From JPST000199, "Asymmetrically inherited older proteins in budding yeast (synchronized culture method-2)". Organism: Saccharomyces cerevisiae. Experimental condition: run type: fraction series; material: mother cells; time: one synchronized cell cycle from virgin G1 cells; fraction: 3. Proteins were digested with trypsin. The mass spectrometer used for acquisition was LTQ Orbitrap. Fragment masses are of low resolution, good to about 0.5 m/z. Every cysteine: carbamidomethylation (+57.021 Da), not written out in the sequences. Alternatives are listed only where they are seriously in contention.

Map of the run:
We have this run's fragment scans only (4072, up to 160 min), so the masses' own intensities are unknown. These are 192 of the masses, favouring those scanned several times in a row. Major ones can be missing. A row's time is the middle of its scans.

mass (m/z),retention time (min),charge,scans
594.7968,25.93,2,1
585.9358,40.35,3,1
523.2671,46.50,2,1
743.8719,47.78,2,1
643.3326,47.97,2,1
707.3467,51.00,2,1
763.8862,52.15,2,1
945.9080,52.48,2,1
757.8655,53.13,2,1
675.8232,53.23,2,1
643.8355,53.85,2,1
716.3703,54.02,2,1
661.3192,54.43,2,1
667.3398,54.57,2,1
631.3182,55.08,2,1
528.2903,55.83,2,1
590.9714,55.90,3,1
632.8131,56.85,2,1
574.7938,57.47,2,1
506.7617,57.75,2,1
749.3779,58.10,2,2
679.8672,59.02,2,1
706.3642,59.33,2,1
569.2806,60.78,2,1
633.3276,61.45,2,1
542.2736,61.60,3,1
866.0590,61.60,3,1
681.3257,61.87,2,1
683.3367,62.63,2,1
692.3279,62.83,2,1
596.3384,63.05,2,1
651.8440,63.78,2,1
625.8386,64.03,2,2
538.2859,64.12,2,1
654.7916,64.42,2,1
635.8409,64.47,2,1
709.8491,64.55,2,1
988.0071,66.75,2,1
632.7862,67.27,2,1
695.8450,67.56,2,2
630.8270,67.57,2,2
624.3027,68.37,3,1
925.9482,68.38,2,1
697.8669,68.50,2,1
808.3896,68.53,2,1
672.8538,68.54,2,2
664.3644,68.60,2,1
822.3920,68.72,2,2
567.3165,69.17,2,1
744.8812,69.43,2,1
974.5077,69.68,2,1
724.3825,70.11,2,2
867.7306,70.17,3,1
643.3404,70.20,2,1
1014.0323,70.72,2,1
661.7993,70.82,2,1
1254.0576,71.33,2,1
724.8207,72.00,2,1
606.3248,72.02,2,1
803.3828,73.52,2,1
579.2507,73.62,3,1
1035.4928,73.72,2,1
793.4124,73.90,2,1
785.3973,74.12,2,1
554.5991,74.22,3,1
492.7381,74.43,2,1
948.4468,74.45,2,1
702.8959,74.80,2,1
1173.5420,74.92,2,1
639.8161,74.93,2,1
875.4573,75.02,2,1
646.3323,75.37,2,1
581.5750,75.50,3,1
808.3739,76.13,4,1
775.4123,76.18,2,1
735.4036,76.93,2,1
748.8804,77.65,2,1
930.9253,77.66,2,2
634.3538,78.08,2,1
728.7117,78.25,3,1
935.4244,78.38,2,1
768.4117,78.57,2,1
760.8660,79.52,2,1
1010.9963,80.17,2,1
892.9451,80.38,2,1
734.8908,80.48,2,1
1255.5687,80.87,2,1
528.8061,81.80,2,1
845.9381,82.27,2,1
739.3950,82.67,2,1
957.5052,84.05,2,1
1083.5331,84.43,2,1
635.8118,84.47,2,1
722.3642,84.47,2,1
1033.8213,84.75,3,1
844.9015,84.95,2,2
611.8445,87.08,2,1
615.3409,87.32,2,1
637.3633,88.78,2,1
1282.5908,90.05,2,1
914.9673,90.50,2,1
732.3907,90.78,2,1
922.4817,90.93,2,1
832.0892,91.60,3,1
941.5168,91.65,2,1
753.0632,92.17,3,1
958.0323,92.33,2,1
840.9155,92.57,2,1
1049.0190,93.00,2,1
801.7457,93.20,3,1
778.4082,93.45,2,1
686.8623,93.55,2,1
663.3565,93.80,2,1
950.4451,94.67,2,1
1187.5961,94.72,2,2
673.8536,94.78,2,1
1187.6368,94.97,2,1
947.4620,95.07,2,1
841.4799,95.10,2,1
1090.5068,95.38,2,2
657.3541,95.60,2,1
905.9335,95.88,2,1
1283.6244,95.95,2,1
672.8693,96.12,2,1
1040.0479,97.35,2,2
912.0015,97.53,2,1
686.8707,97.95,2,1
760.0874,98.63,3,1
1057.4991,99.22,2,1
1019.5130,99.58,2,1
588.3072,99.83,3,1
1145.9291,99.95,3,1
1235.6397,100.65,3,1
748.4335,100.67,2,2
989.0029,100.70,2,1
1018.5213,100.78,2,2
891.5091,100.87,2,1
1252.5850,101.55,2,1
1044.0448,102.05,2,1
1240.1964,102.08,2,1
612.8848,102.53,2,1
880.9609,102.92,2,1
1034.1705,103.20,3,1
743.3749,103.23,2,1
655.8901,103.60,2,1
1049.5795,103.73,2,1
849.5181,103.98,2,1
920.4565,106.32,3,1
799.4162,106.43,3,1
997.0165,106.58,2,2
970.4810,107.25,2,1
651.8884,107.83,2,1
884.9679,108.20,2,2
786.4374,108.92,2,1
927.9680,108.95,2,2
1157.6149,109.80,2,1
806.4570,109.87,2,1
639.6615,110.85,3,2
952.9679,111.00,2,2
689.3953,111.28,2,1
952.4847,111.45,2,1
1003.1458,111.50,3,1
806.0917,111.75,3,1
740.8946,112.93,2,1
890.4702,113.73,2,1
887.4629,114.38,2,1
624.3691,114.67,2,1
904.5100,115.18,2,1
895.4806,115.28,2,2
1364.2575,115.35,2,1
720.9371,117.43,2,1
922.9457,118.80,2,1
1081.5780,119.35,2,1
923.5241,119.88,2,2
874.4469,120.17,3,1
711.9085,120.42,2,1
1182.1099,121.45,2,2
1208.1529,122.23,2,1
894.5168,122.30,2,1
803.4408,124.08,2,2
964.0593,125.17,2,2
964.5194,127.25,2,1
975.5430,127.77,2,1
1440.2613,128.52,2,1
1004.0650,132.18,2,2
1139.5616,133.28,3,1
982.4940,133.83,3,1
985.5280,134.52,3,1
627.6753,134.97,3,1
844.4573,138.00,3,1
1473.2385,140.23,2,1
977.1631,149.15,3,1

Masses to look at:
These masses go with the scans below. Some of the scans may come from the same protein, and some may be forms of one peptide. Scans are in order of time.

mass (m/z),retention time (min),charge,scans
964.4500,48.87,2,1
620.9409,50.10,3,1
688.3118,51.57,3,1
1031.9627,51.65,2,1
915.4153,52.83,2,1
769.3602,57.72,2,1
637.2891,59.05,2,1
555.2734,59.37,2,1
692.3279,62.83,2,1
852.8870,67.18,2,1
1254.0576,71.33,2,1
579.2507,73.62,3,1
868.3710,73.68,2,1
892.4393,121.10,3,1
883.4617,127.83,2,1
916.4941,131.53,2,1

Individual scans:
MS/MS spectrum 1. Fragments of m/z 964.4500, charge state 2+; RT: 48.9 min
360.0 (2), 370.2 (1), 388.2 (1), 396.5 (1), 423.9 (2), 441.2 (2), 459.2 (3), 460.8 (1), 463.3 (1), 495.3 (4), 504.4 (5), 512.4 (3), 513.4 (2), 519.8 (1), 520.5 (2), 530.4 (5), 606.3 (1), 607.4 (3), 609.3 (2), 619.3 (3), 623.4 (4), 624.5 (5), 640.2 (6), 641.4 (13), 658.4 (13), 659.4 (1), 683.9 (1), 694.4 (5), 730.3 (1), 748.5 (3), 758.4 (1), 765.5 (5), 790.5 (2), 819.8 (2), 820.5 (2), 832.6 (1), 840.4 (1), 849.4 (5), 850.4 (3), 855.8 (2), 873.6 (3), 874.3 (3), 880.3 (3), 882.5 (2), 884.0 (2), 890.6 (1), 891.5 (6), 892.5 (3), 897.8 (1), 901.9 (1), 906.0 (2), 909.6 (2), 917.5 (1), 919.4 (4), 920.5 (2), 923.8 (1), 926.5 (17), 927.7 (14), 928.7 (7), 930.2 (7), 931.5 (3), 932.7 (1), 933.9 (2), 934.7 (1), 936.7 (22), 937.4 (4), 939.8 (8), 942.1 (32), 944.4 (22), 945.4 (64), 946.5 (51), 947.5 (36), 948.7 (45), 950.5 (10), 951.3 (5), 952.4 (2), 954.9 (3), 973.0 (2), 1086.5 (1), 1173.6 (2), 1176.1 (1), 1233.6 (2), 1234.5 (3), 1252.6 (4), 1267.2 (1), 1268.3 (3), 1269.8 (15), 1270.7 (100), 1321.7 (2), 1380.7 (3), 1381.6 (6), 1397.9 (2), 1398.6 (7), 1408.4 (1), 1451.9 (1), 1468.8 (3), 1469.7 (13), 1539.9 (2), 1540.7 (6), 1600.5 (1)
Peak assignments: 1270.7 y13, 1398.6 y14, 1469.7 y15, 1540.7 y16, 820.5 y17++, 459.2 b5, 530.4 b6, 658.4 b7, 1252.6 y13-H2O, 1380.7 y14-H2O, 1381.6 y14-NH3, 441.2 b5-H2O, 512.4 b6-H2O, 640.2 b7-H2O, 641.4 b7-NH3, 937.4 b10-H2O, 659.4 b7 13C
Proposed sequence: SSNVAAQPSLSDASSGSNDK[Label:13C(6)]
Match confidence: high

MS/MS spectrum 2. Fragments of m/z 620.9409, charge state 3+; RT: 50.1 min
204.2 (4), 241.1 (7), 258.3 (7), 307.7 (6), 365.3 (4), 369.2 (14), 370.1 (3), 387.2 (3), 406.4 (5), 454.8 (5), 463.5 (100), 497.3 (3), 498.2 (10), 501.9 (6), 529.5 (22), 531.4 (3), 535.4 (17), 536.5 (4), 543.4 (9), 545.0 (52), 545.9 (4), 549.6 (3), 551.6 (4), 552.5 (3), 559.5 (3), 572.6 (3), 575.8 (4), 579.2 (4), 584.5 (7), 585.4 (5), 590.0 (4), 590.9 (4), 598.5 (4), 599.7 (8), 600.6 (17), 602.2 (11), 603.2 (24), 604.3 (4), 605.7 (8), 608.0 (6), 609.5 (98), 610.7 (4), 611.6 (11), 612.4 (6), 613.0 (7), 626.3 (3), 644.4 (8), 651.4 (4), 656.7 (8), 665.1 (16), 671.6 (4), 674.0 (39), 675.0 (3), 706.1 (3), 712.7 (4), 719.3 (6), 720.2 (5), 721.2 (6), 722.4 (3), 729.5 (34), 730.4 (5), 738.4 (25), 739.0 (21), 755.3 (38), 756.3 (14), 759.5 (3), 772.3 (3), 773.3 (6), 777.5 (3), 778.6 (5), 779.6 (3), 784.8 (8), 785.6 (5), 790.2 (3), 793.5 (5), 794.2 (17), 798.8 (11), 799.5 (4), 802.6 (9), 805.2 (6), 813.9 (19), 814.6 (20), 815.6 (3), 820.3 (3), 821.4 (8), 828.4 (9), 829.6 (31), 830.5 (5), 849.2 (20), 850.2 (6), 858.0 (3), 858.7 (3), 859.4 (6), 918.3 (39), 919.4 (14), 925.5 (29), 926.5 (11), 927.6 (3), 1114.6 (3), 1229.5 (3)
Peak assignments: 543.4 y4, 729.5 y6, 828.4 y7, 925.5 y8, 463.5 y8++, 545.0 y9++, 609.5 y10++, 674.0 y11++, 738.4 y12++, 802.6 y13++, 535.4 y13+++, 773.3 b6, 794.2 b13++, 600.6 y10-H2O++, 665.1 y11-H2O++, 369.2 b3-NH3, 498.2 b4-NH3, 626.3 b5-H2O, 755.3 b6-H2O, 918.3 b7-H2O, 849.2 b14-H2O++ or b14-NH3++, 370.1 b3-NH3 13C, 730.4 y6 13C, 919.4 b7-H2O 13C, 926.5 y8 13C
Proposed sequence: QEQEEEYPVDAHMQK
Match confidence: very high

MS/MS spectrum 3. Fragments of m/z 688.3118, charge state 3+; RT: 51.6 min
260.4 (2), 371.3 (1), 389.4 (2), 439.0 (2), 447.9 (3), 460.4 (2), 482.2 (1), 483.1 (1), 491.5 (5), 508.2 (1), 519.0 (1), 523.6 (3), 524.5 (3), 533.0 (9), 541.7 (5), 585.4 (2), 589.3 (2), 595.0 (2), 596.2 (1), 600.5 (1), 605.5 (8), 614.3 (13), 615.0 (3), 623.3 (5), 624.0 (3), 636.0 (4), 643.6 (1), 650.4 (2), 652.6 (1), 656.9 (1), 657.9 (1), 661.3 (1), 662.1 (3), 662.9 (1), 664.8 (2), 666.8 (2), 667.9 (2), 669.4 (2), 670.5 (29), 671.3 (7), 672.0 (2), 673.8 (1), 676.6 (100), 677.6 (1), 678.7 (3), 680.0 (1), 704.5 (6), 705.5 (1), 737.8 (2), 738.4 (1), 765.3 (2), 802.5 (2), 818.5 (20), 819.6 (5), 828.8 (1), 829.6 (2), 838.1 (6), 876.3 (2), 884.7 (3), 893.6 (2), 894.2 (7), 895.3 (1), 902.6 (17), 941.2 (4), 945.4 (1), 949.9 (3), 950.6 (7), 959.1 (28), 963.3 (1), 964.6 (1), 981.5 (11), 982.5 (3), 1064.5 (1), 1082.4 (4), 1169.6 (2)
Peak assignments: 460.4 y4, 589.3 y5, 704.5 y6, 818.5 y7, 1169.6 y10, 585.4 y10++, 765.3 b6, 894.2 b7, 447.9 b7++, 623.3 b10++, 737.8 b12++, 802.5 b13++, 838.1 b14++, 902.6 b15++, 959.1 b16++, 614.3 b10-H2O++, 533.0 b9-H2O++ or y9-H2O++, 981.5 y8 or b8, 705.5 y6 13C, 819.6 y7 13C, 895.3 b7 13C
Proposed sequence: EHIQQEESTYNDEAEIK
Match confidence: very high

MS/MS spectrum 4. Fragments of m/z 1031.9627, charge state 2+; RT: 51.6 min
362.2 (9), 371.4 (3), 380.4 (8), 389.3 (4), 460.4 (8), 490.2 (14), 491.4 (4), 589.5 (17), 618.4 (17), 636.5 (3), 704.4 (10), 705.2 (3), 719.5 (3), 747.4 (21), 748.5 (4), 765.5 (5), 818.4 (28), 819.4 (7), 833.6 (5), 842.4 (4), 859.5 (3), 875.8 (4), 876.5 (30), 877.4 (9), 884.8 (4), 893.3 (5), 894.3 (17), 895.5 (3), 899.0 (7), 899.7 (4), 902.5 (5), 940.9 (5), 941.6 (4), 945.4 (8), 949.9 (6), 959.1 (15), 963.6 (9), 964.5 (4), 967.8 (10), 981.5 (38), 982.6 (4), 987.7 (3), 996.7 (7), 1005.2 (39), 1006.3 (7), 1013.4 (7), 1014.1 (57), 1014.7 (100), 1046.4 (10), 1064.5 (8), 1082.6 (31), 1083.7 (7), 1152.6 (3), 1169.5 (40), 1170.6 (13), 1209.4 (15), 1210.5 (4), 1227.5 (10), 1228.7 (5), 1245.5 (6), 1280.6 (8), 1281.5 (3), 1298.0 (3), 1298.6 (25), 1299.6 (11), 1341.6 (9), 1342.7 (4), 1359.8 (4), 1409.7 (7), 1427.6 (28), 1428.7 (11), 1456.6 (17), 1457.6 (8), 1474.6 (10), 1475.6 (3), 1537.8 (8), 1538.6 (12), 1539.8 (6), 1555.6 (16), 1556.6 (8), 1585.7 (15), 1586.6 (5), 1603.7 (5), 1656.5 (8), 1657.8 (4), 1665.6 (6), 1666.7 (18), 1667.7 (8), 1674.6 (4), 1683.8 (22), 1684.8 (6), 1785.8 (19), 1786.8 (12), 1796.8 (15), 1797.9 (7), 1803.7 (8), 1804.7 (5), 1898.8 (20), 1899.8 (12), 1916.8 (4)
The same neutral mass as scan 3, in a different charge state and at about the same time. Recurring here: that scan's b6, b7, y4, y5, y6, y7 and y10.
Peak assignments: 389.3 y3, 460.4 y4, 589.5 y5, 704.4 y6, 818.4 y7, 981.5 y8, 1082.6 y9, 1169.5 y10, 1298.6 y11, 1427.6 y12, 1555.6 y13, 1683.8 y14, 842.4 y14++, 1796.8 y15, 899.0 y15++, 967.8 y16++, 380.4 b3, 636.5 b5, 765.5 b6, 894.3 b7, 1245.5 b10, 1474.6 b12, 1603.7 b13, 1674.6 b14, 1803.7 b15, 371.4 y3-H2O, 1152.6 y10-NH3, 1280.6 y11-H2O, 1409.7 y12-H2O, 1537.8 y13-H2O, 1538.6 y13-NH3, 1665.6 y14-H2O, 1666.7 y14-NH3, 362.2 b3-H2O, 490.2 b4-H2O, 618.4 b5-H2O, 747.4 b6-H2O, 876.5 b7-H2O, 1227.5 b10-H2O, 1341.6 b11-H2O, 1456.6 b12-H2O, 1585.7 b13-H2O, 1657.8 b14-NH3, 1785.8 b15-H2O, 1898.8 b16-H2O, 963.6 b8-H2O or y8-H2O, 1064.5 b9-H2O or y9-H2O, 705.2 y6 13C, 819.4 y7 13C, 895.5 b7 13C, 982.6 y8 13C, 1083.7 y9 13C, 1170.6 y10 13C, 1281.5 y11-H2O 13C, 1299.6 y11 13C, 1428.7 y12 13C, 1475.6 b12 13C, 1539.8 y13-NH3 13C, 1556.6 y13 13C, 1667.7 y14-NH3 13C, 1684.8 y14 13C, 1797.9 y15 13C, 1804.7 b15 13C
Proposed sequence: EHIQQEESTYNDEAEIK
Match confidence: very high

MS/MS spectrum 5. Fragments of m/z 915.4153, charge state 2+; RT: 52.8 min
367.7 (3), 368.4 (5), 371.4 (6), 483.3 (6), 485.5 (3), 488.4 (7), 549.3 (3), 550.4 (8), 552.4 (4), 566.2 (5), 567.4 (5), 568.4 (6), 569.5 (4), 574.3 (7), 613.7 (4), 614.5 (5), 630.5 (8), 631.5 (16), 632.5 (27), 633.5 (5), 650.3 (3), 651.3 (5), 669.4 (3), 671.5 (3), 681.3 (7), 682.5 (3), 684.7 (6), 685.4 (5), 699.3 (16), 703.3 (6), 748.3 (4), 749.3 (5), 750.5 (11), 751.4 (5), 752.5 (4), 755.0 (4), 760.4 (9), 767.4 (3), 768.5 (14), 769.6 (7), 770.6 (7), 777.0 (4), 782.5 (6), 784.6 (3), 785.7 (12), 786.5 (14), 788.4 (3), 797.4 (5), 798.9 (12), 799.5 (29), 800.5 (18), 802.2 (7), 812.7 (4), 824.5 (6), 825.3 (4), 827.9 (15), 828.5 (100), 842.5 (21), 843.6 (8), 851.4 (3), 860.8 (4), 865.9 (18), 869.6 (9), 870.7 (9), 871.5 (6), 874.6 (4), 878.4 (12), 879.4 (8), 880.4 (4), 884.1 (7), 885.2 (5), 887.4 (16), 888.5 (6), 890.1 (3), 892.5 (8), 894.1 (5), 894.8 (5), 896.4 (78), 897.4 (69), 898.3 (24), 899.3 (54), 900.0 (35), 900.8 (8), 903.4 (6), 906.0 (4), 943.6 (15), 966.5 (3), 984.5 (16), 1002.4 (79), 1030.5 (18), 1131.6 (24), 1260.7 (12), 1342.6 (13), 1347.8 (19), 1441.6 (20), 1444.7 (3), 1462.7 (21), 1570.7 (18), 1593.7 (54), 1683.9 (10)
Peak assignments: 488.4 y4, 828.5 y7, 943.6 y8, 1030.5 y9, 1131.6 y10, 1260.7 y11, 1347.8 y12, 1462.7 y13, 1593.7 y14, 797.4 y14++, 865.9 y15++, 483.3 b4, 699.3 b6, 887.4 b8, 1002.4 b9, 1342.6 b12, 1441.6 b13, 1570.7 b14, 842.5 b15++, 371.4 y3-H2O, 1444.7 y13-H2O, 552.4 b5-H2O, 681.3 b6-H2O, 782.5 b7-H2O, 888.5 b8 13C
Proposed sequence: VHMDSETSDPNEVEIK
Match confidence: very high

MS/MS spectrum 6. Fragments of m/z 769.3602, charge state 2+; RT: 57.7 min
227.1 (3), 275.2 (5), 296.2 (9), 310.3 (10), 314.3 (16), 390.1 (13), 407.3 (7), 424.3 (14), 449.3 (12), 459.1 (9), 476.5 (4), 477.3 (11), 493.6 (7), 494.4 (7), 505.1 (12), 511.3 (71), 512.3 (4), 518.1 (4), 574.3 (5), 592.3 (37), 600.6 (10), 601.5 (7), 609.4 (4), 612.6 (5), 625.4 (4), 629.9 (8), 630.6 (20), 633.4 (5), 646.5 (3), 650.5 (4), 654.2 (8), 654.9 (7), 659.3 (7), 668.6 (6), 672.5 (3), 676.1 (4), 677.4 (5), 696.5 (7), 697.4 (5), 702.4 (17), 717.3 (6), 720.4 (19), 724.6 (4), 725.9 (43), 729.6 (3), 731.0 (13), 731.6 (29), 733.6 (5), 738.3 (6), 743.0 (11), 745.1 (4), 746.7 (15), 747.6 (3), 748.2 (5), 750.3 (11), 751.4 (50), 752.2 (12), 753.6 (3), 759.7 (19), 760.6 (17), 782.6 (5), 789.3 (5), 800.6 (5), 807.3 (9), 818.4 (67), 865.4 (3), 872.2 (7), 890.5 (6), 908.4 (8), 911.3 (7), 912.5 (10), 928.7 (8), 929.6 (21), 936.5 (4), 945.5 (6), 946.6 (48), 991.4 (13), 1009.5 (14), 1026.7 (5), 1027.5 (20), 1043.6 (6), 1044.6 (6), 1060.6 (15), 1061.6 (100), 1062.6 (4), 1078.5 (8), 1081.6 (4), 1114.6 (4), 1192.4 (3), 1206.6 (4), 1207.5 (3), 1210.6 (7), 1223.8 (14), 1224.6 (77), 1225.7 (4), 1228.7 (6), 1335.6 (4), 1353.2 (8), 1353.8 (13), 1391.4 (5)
Peak assignments: 630.6 y5, 731.6 y6, 818.4 y7, 946.6 y8, 1061.6 y9, 1224.6 y10, 1353.8 y11, 725.9 y12++, 314.3 b3, 477.3 b4, 592.3 b5, 720.4 b6, 807.3 b7, 908.4 b8, 800.6 y7-H2O, 928.7 y8-H2O, 929.6 y8-NH3, 1043.6 y9-H2O, 1044.6 y9-NH3, 1206.6 y10-H2O, 1335.6 y11-H2O, 296.2 b3-H2O, 459.1 b4-H2O, 574.3 b5-H2O, 702.4 b6-H2O, 890.5 b8-H2O, 449.3 a4, 1062.6 y9 13C, 1207.5 y10-H2O 13C, 1225.7 y10 13C
Proposed sequence: SPEYDQSTLSNYK[Label:13C(6)]
Match confidence: very high

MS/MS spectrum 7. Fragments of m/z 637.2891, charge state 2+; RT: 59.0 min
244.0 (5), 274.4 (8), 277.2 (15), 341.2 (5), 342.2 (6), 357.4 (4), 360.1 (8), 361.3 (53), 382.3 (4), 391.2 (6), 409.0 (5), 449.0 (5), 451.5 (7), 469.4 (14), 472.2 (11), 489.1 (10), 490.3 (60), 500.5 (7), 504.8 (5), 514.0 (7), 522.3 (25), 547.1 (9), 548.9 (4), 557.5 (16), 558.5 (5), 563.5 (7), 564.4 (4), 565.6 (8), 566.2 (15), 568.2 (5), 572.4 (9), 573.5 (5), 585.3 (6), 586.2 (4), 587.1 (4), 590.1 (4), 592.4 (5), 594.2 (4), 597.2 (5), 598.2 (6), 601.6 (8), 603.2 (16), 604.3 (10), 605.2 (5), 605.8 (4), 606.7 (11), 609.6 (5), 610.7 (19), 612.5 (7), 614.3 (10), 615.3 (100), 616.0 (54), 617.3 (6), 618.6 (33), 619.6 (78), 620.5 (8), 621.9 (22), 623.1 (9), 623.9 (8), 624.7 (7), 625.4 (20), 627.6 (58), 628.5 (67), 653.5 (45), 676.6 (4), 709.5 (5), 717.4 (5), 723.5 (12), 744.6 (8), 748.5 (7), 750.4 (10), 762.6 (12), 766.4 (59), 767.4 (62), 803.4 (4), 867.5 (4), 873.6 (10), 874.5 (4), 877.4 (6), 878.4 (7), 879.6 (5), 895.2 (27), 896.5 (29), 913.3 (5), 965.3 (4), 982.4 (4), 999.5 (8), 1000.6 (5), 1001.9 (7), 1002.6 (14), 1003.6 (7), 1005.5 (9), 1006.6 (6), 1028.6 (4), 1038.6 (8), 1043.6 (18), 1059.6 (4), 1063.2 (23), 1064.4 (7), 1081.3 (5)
Peak assignments: 274.4 y2, 361.3 y3, 490.3 y4, 653.5 y5, 767.4 y6, 896.5 y7, 1043.6 y8, 522.3 y8++, 472.2 y4-H2O, 750.4 y6-NH3, 360.1 b3-H2O, 766.4 b6-H2O, 982.4 b8-H2O, 628.5 prec-H2O++
Proposed sequence: ETFENYESVR
Match confidence: very high

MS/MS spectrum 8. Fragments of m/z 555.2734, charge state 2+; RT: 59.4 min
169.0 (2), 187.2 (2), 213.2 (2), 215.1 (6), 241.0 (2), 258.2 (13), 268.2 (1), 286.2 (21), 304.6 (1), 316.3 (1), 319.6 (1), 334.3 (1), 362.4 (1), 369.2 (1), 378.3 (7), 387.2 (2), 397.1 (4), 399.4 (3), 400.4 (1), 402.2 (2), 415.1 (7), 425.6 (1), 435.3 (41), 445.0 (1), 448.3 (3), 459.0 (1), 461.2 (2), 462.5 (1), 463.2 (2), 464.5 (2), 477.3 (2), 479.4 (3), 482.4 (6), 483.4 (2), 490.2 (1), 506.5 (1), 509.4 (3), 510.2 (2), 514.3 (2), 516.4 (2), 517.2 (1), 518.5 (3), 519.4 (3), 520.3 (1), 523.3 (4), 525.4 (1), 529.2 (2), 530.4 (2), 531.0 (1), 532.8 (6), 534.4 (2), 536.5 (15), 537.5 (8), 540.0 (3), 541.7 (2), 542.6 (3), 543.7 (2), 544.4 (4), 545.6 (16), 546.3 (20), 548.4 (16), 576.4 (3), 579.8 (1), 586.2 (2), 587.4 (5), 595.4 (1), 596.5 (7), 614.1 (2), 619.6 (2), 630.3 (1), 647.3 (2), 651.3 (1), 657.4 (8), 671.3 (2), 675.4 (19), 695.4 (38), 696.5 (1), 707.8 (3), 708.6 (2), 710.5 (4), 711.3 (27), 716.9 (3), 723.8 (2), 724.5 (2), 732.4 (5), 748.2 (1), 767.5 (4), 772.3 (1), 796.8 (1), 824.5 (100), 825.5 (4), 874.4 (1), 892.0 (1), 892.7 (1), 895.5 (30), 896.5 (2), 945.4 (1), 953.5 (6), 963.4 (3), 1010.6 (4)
Peak assignments: 378.3 y3, 435.3 y4, 548.4 y5, 695.4 y6, 824.5 y7, 895.5 y8, 448.3 y8++, 1010.6 y9, 215.1 b2, 286.2 b3, 675.4 b6, 732.4 b7, 963.4 b9, 530.4 y5-H2O, 544.4 b5-H2O, 657.4 b6-H2O, 258.2 a3, 387.2 a4, 546.3 prec-H2O++, 696.5 y6 13C, 825.5 y7 13C, 896.5 y8 13C
Proposed sequence: VDAEFIGCAK
Match confidence: high
Other possibilities: RFIEEMER - very low
The evidence is split between these peptides.

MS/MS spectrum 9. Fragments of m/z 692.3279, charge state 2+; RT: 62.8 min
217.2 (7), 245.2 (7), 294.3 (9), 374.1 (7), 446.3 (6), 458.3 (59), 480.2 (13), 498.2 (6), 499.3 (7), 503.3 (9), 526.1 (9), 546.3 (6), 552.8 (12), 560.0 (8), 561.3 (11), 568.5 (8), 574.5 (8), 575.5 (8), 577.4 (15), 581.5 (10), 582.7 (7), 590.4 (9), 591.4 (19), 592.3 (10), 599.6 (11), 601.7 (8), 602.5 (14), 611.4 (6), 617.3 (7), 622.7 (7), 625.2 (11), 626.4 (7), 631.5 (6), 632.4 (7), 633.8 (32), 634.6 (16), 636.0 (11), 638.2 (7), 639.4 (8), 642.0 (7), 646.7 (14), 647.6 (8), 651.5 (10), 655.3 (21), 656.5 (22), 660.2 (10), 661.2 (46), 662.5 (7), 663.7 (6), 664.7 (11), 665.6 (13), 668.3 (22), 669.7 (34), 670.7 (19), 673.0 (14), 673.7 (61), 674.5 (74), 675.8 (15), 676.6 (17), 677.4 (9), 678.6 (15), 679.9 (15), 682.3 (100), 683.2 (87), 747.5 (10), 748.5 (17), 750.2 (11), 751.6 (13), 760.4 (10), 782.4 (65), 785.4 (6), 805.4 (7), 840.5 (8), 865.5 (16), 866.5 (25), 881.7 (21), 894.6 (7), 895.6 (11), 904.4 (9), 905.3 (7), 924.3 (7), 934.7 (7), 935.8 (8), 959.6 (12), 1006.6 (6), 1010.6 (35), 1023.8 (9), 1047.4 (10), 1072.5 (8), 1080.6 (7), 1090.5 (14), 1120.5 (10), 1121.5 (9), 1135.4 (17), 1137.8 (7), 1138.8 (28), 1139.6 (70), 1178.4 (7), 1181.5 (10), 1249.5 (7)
Peak assignments: 294.3 y2, 480.2 y4, 668.3 y6, 782.4 y7, 1010.6 y9, 1139.6 y10, 636.0 y11++, 245.2 b2, 503.3 b4, 602.5 b5, 904.4 b8, 1090.5 b10, 785.4 b7-H2O, 1072.5 b10-H2O, 217.2 a2, 574.5 a5
Proposed sequence: LMEEVNSTGEFK
Match confidence: very high

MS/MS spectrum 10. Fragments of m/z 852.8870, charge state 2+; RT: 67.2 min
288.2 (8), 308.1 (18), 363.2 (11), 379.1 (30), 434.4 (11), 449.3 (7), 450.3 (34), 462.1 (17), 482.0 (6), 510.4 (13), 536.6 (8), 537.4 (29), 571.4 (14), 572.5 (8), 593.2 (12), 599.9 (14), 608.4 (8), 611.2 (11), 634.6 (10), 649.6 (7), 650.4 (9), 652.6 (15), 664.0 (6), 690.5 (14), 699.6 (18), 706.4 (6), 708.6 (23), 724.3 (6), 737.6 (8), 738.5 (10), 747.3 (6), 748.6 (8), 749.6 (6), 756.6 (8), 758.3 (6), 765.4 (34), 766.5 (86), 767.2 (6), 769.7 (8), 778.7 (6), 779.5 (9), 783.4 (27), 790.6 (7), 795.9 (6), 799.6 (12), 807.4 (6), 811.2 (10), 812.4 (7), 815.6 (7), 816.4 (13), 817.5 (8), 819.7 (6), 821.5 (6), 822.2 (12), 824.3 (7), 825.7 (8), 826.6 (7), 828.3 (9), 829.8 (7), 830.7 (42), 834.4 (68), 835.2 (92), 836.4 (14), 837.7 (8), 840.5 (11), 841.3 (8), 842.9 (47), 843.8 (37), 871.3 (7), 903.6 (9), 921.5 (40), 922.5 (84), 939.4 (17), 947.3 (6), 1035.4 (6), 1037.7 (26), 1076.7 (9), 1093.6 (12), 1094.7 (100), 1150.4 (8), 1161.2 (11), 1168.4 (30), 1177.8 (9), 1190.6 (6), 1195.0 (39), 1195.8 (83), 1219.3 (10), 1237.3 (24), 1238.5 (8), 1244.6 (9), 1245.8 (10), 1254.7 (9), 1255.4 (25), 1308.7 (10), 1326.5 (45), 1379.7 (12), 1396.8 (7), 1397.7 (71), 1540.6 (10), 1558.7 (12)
Peak assignments: 450.3 y4, 537.4 y5, 652.6 y6, 766.5 y7, 922.5 y9, 462.1 y9++, 1037.7 y10, 1094.7 y11, 1195.8 y12, 1326.5 y13, 664.0 y13++, 1397.7 y14, 699.6 y14++, 779.5 y15++, 308.1 b2, 379.1 b3, 611.2 b5, 783.4 b7, 840.5 b8, 939.4 b9, 1168.4 b11, 1255.4 b12, 1308.7 y13-H2O, 1379.7 y14-H2O, 1540.6 y15-NH3, 593.2 b5-H2O, 650.4 b6-H2O, 765.4 b7-H2O, 921.5 b9-H2O, 1035.4 b10-H2O, 1150.4 b11-H2O, 510.4 b4 or y10-H2O++
Proposed sequence: FCAMTGDGVNDSPSLK[Label:13C(6)]
Match confidence: very high

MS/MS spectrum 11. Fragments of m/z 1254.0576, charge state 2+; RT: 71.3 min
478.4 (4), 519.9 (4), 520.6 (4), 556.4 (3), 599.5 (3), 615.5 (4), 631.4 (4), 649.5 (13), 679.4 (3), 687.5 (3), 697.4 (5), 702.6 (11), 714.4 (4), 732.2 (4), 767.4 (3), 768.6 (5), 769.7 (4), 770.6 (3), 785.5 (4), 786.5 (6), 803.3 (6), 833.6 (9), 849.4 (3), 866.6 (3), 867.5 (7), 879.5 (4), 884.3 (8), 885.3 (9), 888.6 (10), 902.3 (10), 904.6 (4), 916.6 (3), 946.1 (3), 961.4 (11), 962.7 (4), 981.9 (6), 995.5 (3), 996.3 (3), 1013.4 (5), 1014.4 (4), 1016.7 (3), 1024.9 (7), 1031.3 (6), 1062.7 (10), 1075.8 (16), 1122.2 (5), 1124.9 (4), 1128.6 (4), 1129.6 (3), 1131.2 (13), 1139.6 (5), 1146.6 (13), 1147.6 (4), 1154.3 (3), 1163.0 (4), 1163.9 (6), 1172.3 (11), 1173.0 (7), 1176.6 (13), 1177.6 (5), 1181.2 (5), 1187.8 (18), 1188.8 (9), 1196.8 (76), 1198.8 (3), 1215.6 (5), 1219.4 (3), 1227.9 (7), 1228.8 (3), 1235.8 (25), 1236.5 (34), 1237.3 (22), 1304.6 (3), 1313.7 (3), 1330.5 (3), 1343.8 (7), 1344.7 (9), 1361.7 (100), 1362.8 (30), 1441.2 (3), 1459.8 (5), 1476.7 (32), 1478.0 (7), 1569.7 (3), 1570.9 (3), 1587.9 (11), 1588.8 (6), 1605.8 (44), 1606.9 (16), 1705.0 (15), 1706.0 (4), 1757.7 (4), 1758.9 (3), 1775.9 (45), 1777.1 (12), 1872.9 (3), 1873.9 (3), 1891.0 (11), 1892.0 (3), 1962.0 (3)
Peak assignments: 478.4 y4, 615.5 y5, 702.6 y6, 833.6 y7, 904.6 y8, 961.4 y9, 1062.7 y10, 1176.6 y11, 1304.6 y12, 1361.7 y13, 1476.7 y14, 1605.8 y15, 1705.0 y16, 1775.9 y17, 888.6 y17++, 1891.0 y18, 946.1 y18++, 1962.0 y19, 1075.8 y21++, 1139.6 y22++, 1196.8 y23++, 732.2 b7, 803.3 b8, 902.3 b9, 1146.6 b11, 1343.8 y13-H2O, 1344.7 y13-NH3, 1587.9 y15-H2O, 1872.9 y18-H2O, 1187.8 y23-H2O++, 714.4 b7-H2O, 785.5 b8-H2O, 786.5 b8-NH3, 884.3 b9-H2O, 885.3 b9-NH3, 1013.4 b10-H2O, 1128.6 b11-H2O, 1147.6 b11 13C, 1177.6 y11 13C, 1362.8 y13 13C, 1606.9 y15 13C, 1706.0 y16 13C, 1777.1 y17 13C, 1892.0 y18 13C
Proposed sequence: DNQTSADAVEDGQNTGAMSHAFIK
Match confidence: very high

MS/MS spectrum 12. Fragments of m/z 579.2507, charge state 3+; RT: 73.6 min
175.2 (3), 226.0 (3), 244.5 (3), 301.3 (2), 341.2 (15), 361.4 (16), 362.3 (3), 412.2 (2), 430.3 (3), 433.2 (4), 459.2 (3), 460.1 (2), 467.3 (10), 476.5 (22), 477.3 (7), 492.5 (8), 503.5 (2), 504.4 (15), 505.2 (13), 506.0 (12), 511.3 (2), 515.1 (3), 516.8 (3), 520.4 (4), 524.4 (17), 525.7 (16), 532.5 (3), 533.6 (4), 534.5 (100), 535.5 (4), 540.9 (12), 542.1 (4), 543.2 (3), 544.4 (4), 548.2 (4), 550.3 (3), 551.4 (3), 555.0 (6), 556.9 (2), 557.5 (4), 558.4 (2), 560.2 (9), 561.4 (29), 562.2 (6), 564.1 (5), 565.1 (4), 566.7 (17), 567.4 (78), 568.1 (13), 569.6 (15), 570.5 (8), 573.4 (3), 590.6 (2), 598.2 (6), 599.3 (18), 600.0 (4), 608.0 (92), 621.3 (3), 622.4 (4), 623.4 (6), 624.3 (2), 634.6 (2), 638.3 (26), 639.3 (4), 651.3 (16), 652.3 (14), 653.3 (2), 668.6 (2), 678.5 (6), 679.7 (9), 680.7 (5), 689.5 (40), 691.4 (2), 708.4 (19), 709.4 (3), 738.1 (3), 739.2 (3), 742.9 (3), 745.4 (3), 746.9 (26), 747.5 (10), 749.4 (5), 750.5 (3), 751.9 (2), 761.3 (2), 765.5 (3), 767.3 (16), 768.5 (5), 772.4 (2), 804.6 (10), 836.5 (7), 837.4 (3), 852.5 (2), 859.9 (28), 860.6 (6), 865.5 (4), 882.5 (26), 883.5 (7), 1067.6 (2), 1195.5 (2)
Peak assignments: 175.2 y1, 361.4 y2, 524.4 y3, 638.3 y4, 767.3 y5, 882.5 y6, 1067.6 y8, 534.5 y8++, 608.0 y9++, 689.5 y10++, 746.9 y11++, 804.6 y12++, 749.4 y5-H2O, 341.2 b3-H2O, 504.4 b4-H2O, 651.3 b5-H2O, 708.4 b6-H2O, 476.5 b8-H2O++, 540.9 b9-H2O++, 362.3 y2 13C, 639.3 y4 13C, 709.4 b6-H2O 13C, 768.5 y5 13C, 883.5 y6 13C
Proposed sequence: QDDYFGKDENYWR
Match confidence: very high

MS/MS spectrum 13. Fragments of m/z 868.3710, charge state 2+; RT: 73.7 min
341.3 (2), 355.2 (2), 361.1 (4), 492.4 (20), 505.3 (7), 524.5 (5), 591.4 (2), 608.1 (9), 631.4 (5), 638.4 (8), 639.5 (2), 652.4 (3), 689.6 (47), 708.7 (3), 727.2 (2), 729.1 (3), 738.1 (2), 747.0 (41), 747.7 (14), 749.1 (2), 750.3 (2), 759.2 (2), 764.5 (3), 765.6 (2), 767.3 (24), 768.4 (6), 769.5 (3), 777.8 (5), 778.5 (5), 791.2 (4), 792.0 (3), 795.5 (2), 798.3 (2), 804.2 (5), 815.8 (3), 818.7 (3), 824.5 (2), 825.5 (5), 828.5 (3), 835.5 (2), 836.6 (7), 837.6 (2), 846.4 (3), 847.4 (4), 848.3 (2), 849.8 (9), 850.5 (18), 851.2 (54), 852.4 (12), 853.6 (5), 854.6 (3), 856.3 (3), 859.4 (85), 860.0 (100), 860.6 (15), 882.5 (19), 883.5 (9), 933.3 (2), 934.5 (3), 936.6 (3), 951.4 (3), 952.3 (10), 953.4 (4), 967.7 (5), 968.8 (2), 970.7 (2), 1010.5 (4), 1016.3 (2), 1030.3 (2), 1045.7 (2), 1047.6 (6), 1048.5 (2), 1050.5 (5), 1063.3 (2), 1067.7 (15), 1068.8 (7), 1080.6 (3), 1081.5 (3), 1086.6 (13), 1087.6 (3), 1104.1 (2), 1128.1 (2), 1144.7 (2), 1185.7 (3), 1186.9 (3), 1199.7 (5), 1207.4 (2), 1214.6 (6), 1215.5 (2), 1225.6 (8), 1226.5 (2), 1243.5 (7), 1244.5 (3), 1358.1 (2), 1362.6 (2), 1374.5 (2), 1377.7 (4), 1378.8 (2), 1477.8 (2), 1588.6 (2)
The same neutral mass as scan 12, in a different charge state and at about the same time. The peaks in common include that scan's y3, y4, y5, y6, y8, y9++, y10++ and y11++.
Peak assignments: 524.5 y3, 638.4 y4, 767.3 y5, 882.5 y6, 1010.5 y7, 1067.7 y8, 1214.6 y9, 608.1 y9++, 1377.7 y10, 689.6 y10++, 747.0 y11++, 750.3 y5-NH3, 1050.5 y8-NH3, 505.3 b4-NH3, 652.4 b5-NH3, 836.6 b7-H2O, 951.4 b8-H2O, 952.3 b8-NH3, 1080.6 b9-H2O, 1081.5 b9-NH3, 859.4 prec-H2O++, 639.5 y4 13C, 768.4 y5 13C, 883.5 y6 13C, 953.4 b8-NH3 13C, 1068.8 y8 13C, 1215.5 y9 13C, 1378.8 y10 13C
Proposed sequence: QDDYFGKDENYWR
Match confidence: very high

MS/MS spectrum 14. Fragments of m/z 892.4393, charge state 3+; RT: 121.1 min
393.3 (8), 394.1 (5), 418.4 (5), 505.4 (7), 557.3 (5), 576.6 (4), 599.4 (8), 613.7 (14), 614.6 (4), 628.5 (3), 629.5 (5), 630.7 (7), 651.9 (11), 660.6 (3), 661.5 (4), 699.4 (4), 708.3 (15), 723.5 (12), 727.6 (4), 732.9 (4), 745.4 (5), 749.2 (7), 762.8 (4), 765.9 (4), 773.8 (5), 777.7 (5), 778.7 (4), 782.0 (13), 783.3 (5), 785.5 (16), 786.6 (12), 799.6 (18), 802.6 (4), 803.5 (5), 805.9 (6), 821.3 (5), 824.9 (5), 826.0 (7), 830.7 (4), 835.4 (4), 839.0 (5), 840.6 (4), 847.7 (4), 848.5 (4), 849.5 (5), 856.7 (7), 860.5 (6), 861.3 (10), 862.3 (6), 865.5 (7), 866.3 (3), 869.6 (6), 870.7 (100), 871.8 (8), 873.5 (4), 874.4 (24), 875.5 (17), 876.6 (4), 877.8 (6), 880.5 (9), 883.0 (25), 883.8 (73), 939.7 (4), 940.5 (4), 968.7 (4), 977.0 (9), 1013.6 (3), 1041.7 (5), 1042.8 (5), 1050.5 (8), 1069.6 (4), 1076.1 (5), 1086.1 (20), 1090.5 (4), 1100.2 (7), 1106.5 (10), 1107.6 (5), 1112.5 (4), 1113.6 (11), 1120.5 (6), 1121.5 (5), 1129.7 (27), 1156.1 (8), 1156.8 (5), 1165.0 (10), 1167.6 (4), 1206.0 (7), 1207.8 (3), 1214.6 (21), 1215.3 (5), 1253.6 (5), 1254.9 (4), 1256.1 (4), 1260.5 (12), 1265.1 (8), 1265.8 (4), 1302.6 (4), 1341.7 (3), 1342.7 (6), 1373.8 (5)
Peak assignments: 418.4 y4, 505.4 y5, 723.5 y7, 870.7 y8, 1113.6 y10, 1260.5 y11, 1373.8 y12, 651.9 b11++, 708.3 b12++, 782.0 b13++, 977.0 b16++, 1050.5 b17++, 1129.7 b19++, 1165.0 b20++, 1214.6 b21++, 871.8 y8 13C
Proposed sequence: AYRDDPDLENLLFNEFFASAVTK
Match confidence: very high

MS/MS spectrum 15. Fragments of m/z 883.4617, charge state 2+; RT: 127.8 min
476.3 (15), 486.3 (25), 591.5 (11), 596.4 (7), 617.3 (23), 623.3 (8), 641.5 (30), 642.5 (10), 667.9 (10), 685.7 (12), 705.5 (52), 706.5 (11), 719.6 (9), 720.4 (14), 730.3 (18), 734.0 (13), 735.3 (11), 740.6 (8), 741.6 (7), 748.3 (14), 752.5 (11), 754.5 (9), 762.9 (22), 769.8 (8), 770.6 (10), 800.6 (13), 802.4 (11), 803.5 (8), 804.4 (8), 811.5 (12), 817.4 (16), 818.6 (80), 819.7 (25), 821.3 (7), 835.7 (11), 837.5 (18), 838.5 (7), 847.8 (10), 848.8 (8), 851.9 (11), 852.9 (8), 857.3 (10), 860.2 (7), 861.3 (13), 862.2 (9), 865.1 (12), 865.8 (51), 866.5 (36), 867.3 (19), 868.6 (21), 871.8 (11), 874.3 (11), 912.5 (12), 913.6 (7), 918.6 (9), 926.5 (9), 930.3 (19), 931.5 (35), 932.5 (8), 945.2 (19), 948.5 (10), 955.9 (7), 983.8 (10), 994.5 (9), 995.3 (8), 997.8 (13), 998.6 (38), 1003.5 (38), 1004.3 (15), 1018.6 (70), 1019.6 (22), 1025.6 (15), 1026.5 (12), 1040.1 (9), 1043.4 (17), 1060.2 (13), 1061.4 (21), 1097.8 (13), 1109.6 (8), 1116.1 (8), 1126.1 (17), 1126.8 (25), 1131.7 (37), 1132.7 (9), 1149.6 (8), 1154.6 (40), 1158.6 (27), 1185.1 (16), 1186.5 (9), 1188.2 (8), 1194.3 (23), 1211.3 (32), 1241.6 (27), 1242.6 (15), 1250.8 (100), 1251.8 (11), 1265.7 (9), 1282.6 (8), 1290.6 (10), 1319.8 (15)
Peak assignments: 476.3 y4, 591.5 y5, 705.5 y6, 818.6 y7, 931.5 y8, 1018.6 y9, 1131.7 y10, 1319.8 y12, 748.3 b7, 948.5 b9, 1290.6 b12, 486.3 b5-H2O, 617.3 b6-H2O, 730.3 b7-H2O, 817.4 b8-H2O, 1158.6 b11-NH3, 720.4 a7, 706.5 y6 13C, 819.7 y7 13C, 932.5 y8 13C, 1019.6 y9 13C, 1132.7 y10 13C
Proposed sequence: EGLFGMLSILNDSLTR
Match confidence: very high

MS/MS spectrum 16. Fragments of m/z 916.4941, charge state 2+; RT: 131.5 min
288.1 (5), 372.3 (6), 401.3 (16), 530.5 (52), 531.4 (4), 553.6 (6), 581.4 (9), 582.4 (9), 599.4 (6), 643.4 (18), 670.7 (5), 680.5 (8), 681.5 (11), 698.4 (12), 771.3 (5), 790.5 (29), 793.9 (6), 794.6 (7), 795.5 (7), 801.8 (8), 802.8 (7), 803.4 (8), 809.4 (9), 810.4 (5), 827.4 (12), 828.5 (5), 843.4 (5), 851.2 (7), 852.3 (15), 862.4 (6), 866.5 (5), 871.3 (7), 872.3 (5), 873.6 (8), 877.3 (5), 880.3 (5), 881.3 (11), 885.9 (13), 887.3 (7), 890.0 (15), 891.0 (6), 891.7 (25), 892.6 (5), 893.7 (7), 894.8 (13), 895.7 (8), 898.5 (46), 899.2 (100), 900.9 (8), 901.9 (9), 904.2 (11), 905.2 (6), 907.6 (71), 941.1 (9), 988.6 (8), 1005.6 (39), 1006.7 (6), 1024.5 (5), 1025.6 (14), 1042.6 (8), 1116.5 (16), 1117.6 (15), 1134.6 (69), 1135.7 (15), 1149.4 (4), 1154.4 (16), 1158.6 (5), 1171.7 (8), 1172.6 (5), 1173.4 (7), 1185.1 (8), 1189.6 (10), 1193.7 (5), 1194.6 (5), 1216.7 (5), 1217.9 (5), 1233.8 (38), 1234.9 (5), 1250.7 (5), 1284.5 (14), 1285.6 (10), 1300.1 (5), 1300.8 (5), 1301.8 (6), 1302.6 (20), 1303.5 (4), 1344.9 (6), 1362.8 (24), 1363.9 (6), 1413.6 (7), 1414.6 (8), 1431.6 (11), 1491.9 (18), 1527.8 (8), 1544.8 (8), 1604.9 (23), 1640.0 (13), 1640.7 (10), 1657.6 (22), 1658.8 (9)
Peak assignments: 288.1 y2, 401.3 y3, 530.5 y4, 643.4 y5, 790.5 y6, 891.7 y7, 1005.6 y8, 1134.6 y9, 1233.8 y10, 1362.8 y11, 1491.9 y12, 1604.9 y13, 599.4 b5, 698.4 b6, 827.4 b7, 1042.6 b9, 1189.6 b10, 1302.6 b11, 1544.8 b13, 873.6 y7-H2O, 988.6 y8-NH3, 1216.7 y10-NH3, 581.4 b5-H2O, 582.4 b5-NH3, 680.5 b6-H2O, 681.5 b6-NH3, 809.4 b7-H2O, 1024.5 b9-H2O, 1025.6 b9-NH3, 1171.7 b10-H2O, 1527.8 b13-NH3, 1640.0 b14-H2O, 907.6 prec-H2O++, 531.4 y4 13C, 828.5 b7 13C, 892.6 y7 13C, 1006.7 y8 13C, 1135.7 y9 13C, 1234.9 y10 13C, 1303.5 b11 13C, 1363.9 y11 13C
Proposed sequence: QVLEEVENTFIELLR
Match confidence: very high

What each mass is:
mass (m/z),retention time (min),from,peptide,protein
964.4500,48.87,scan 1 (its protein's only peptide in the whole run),SSNVAAQPSLSDASSGSNDK[Label:13C(6)],GPA2 (rests on one peptide)
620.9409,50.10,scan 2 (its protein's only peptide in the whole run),QEQEEEYPVDAHMQK,ARE1 (rests on one peptide)
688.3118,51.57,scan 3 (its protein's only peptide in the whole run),EHIQQEESTYNDEAEIK,NOP9 (rests on one peptide)
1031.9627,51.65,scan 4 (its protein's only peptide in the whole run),EHIQQEESTYNDEAEIK,NOP9 (rests on one peptide)
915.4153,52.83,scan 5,VHMDSETSDPNEVEIK,DIS3
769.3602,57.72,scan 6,SPEYDQSTLSNYK[Label:13C(6)],LAP2
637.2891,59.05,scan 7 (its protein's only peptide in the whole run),ETFENYESVR,HSU1 (rests on one peptide)
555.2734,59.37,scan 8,VDAEFIGCAK,-
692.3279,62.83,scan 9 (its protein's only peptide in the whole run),LMEEVNSTGEFK,TFB2 (rests on one peptide)
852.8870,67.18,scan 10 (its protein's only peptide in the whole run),FCAMTGDGVNDSPSLK[Label:13C(6)],ENA2 (or a close relative) (rests on one peptide)
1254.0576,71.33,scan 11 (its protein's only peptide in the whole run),DNQTSADAVEDGQNTGAMSHAFIK,MCA1 (rests on one peptide)
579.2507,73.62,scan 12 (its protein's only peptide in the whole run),QDDYFGKDENYWR,CWH41 (rests on one peptide)
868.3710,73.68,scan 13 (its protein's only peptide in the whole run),QDDYFGKDENYWR,CWH41 (rests on one peptide)
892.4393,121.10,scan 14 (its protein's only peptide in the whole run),AYRDDPDLENLLFNEFFASAVTK,GND2 (rests on one peptide)
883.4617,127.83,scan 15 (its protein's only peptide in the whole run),EGLFGMLSILNDSLTR,LAG2 (rests on one peptide)
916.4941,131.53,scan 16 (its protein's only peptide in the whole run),QVLEEVENTFIELLR,INM2 (rests on one peptide)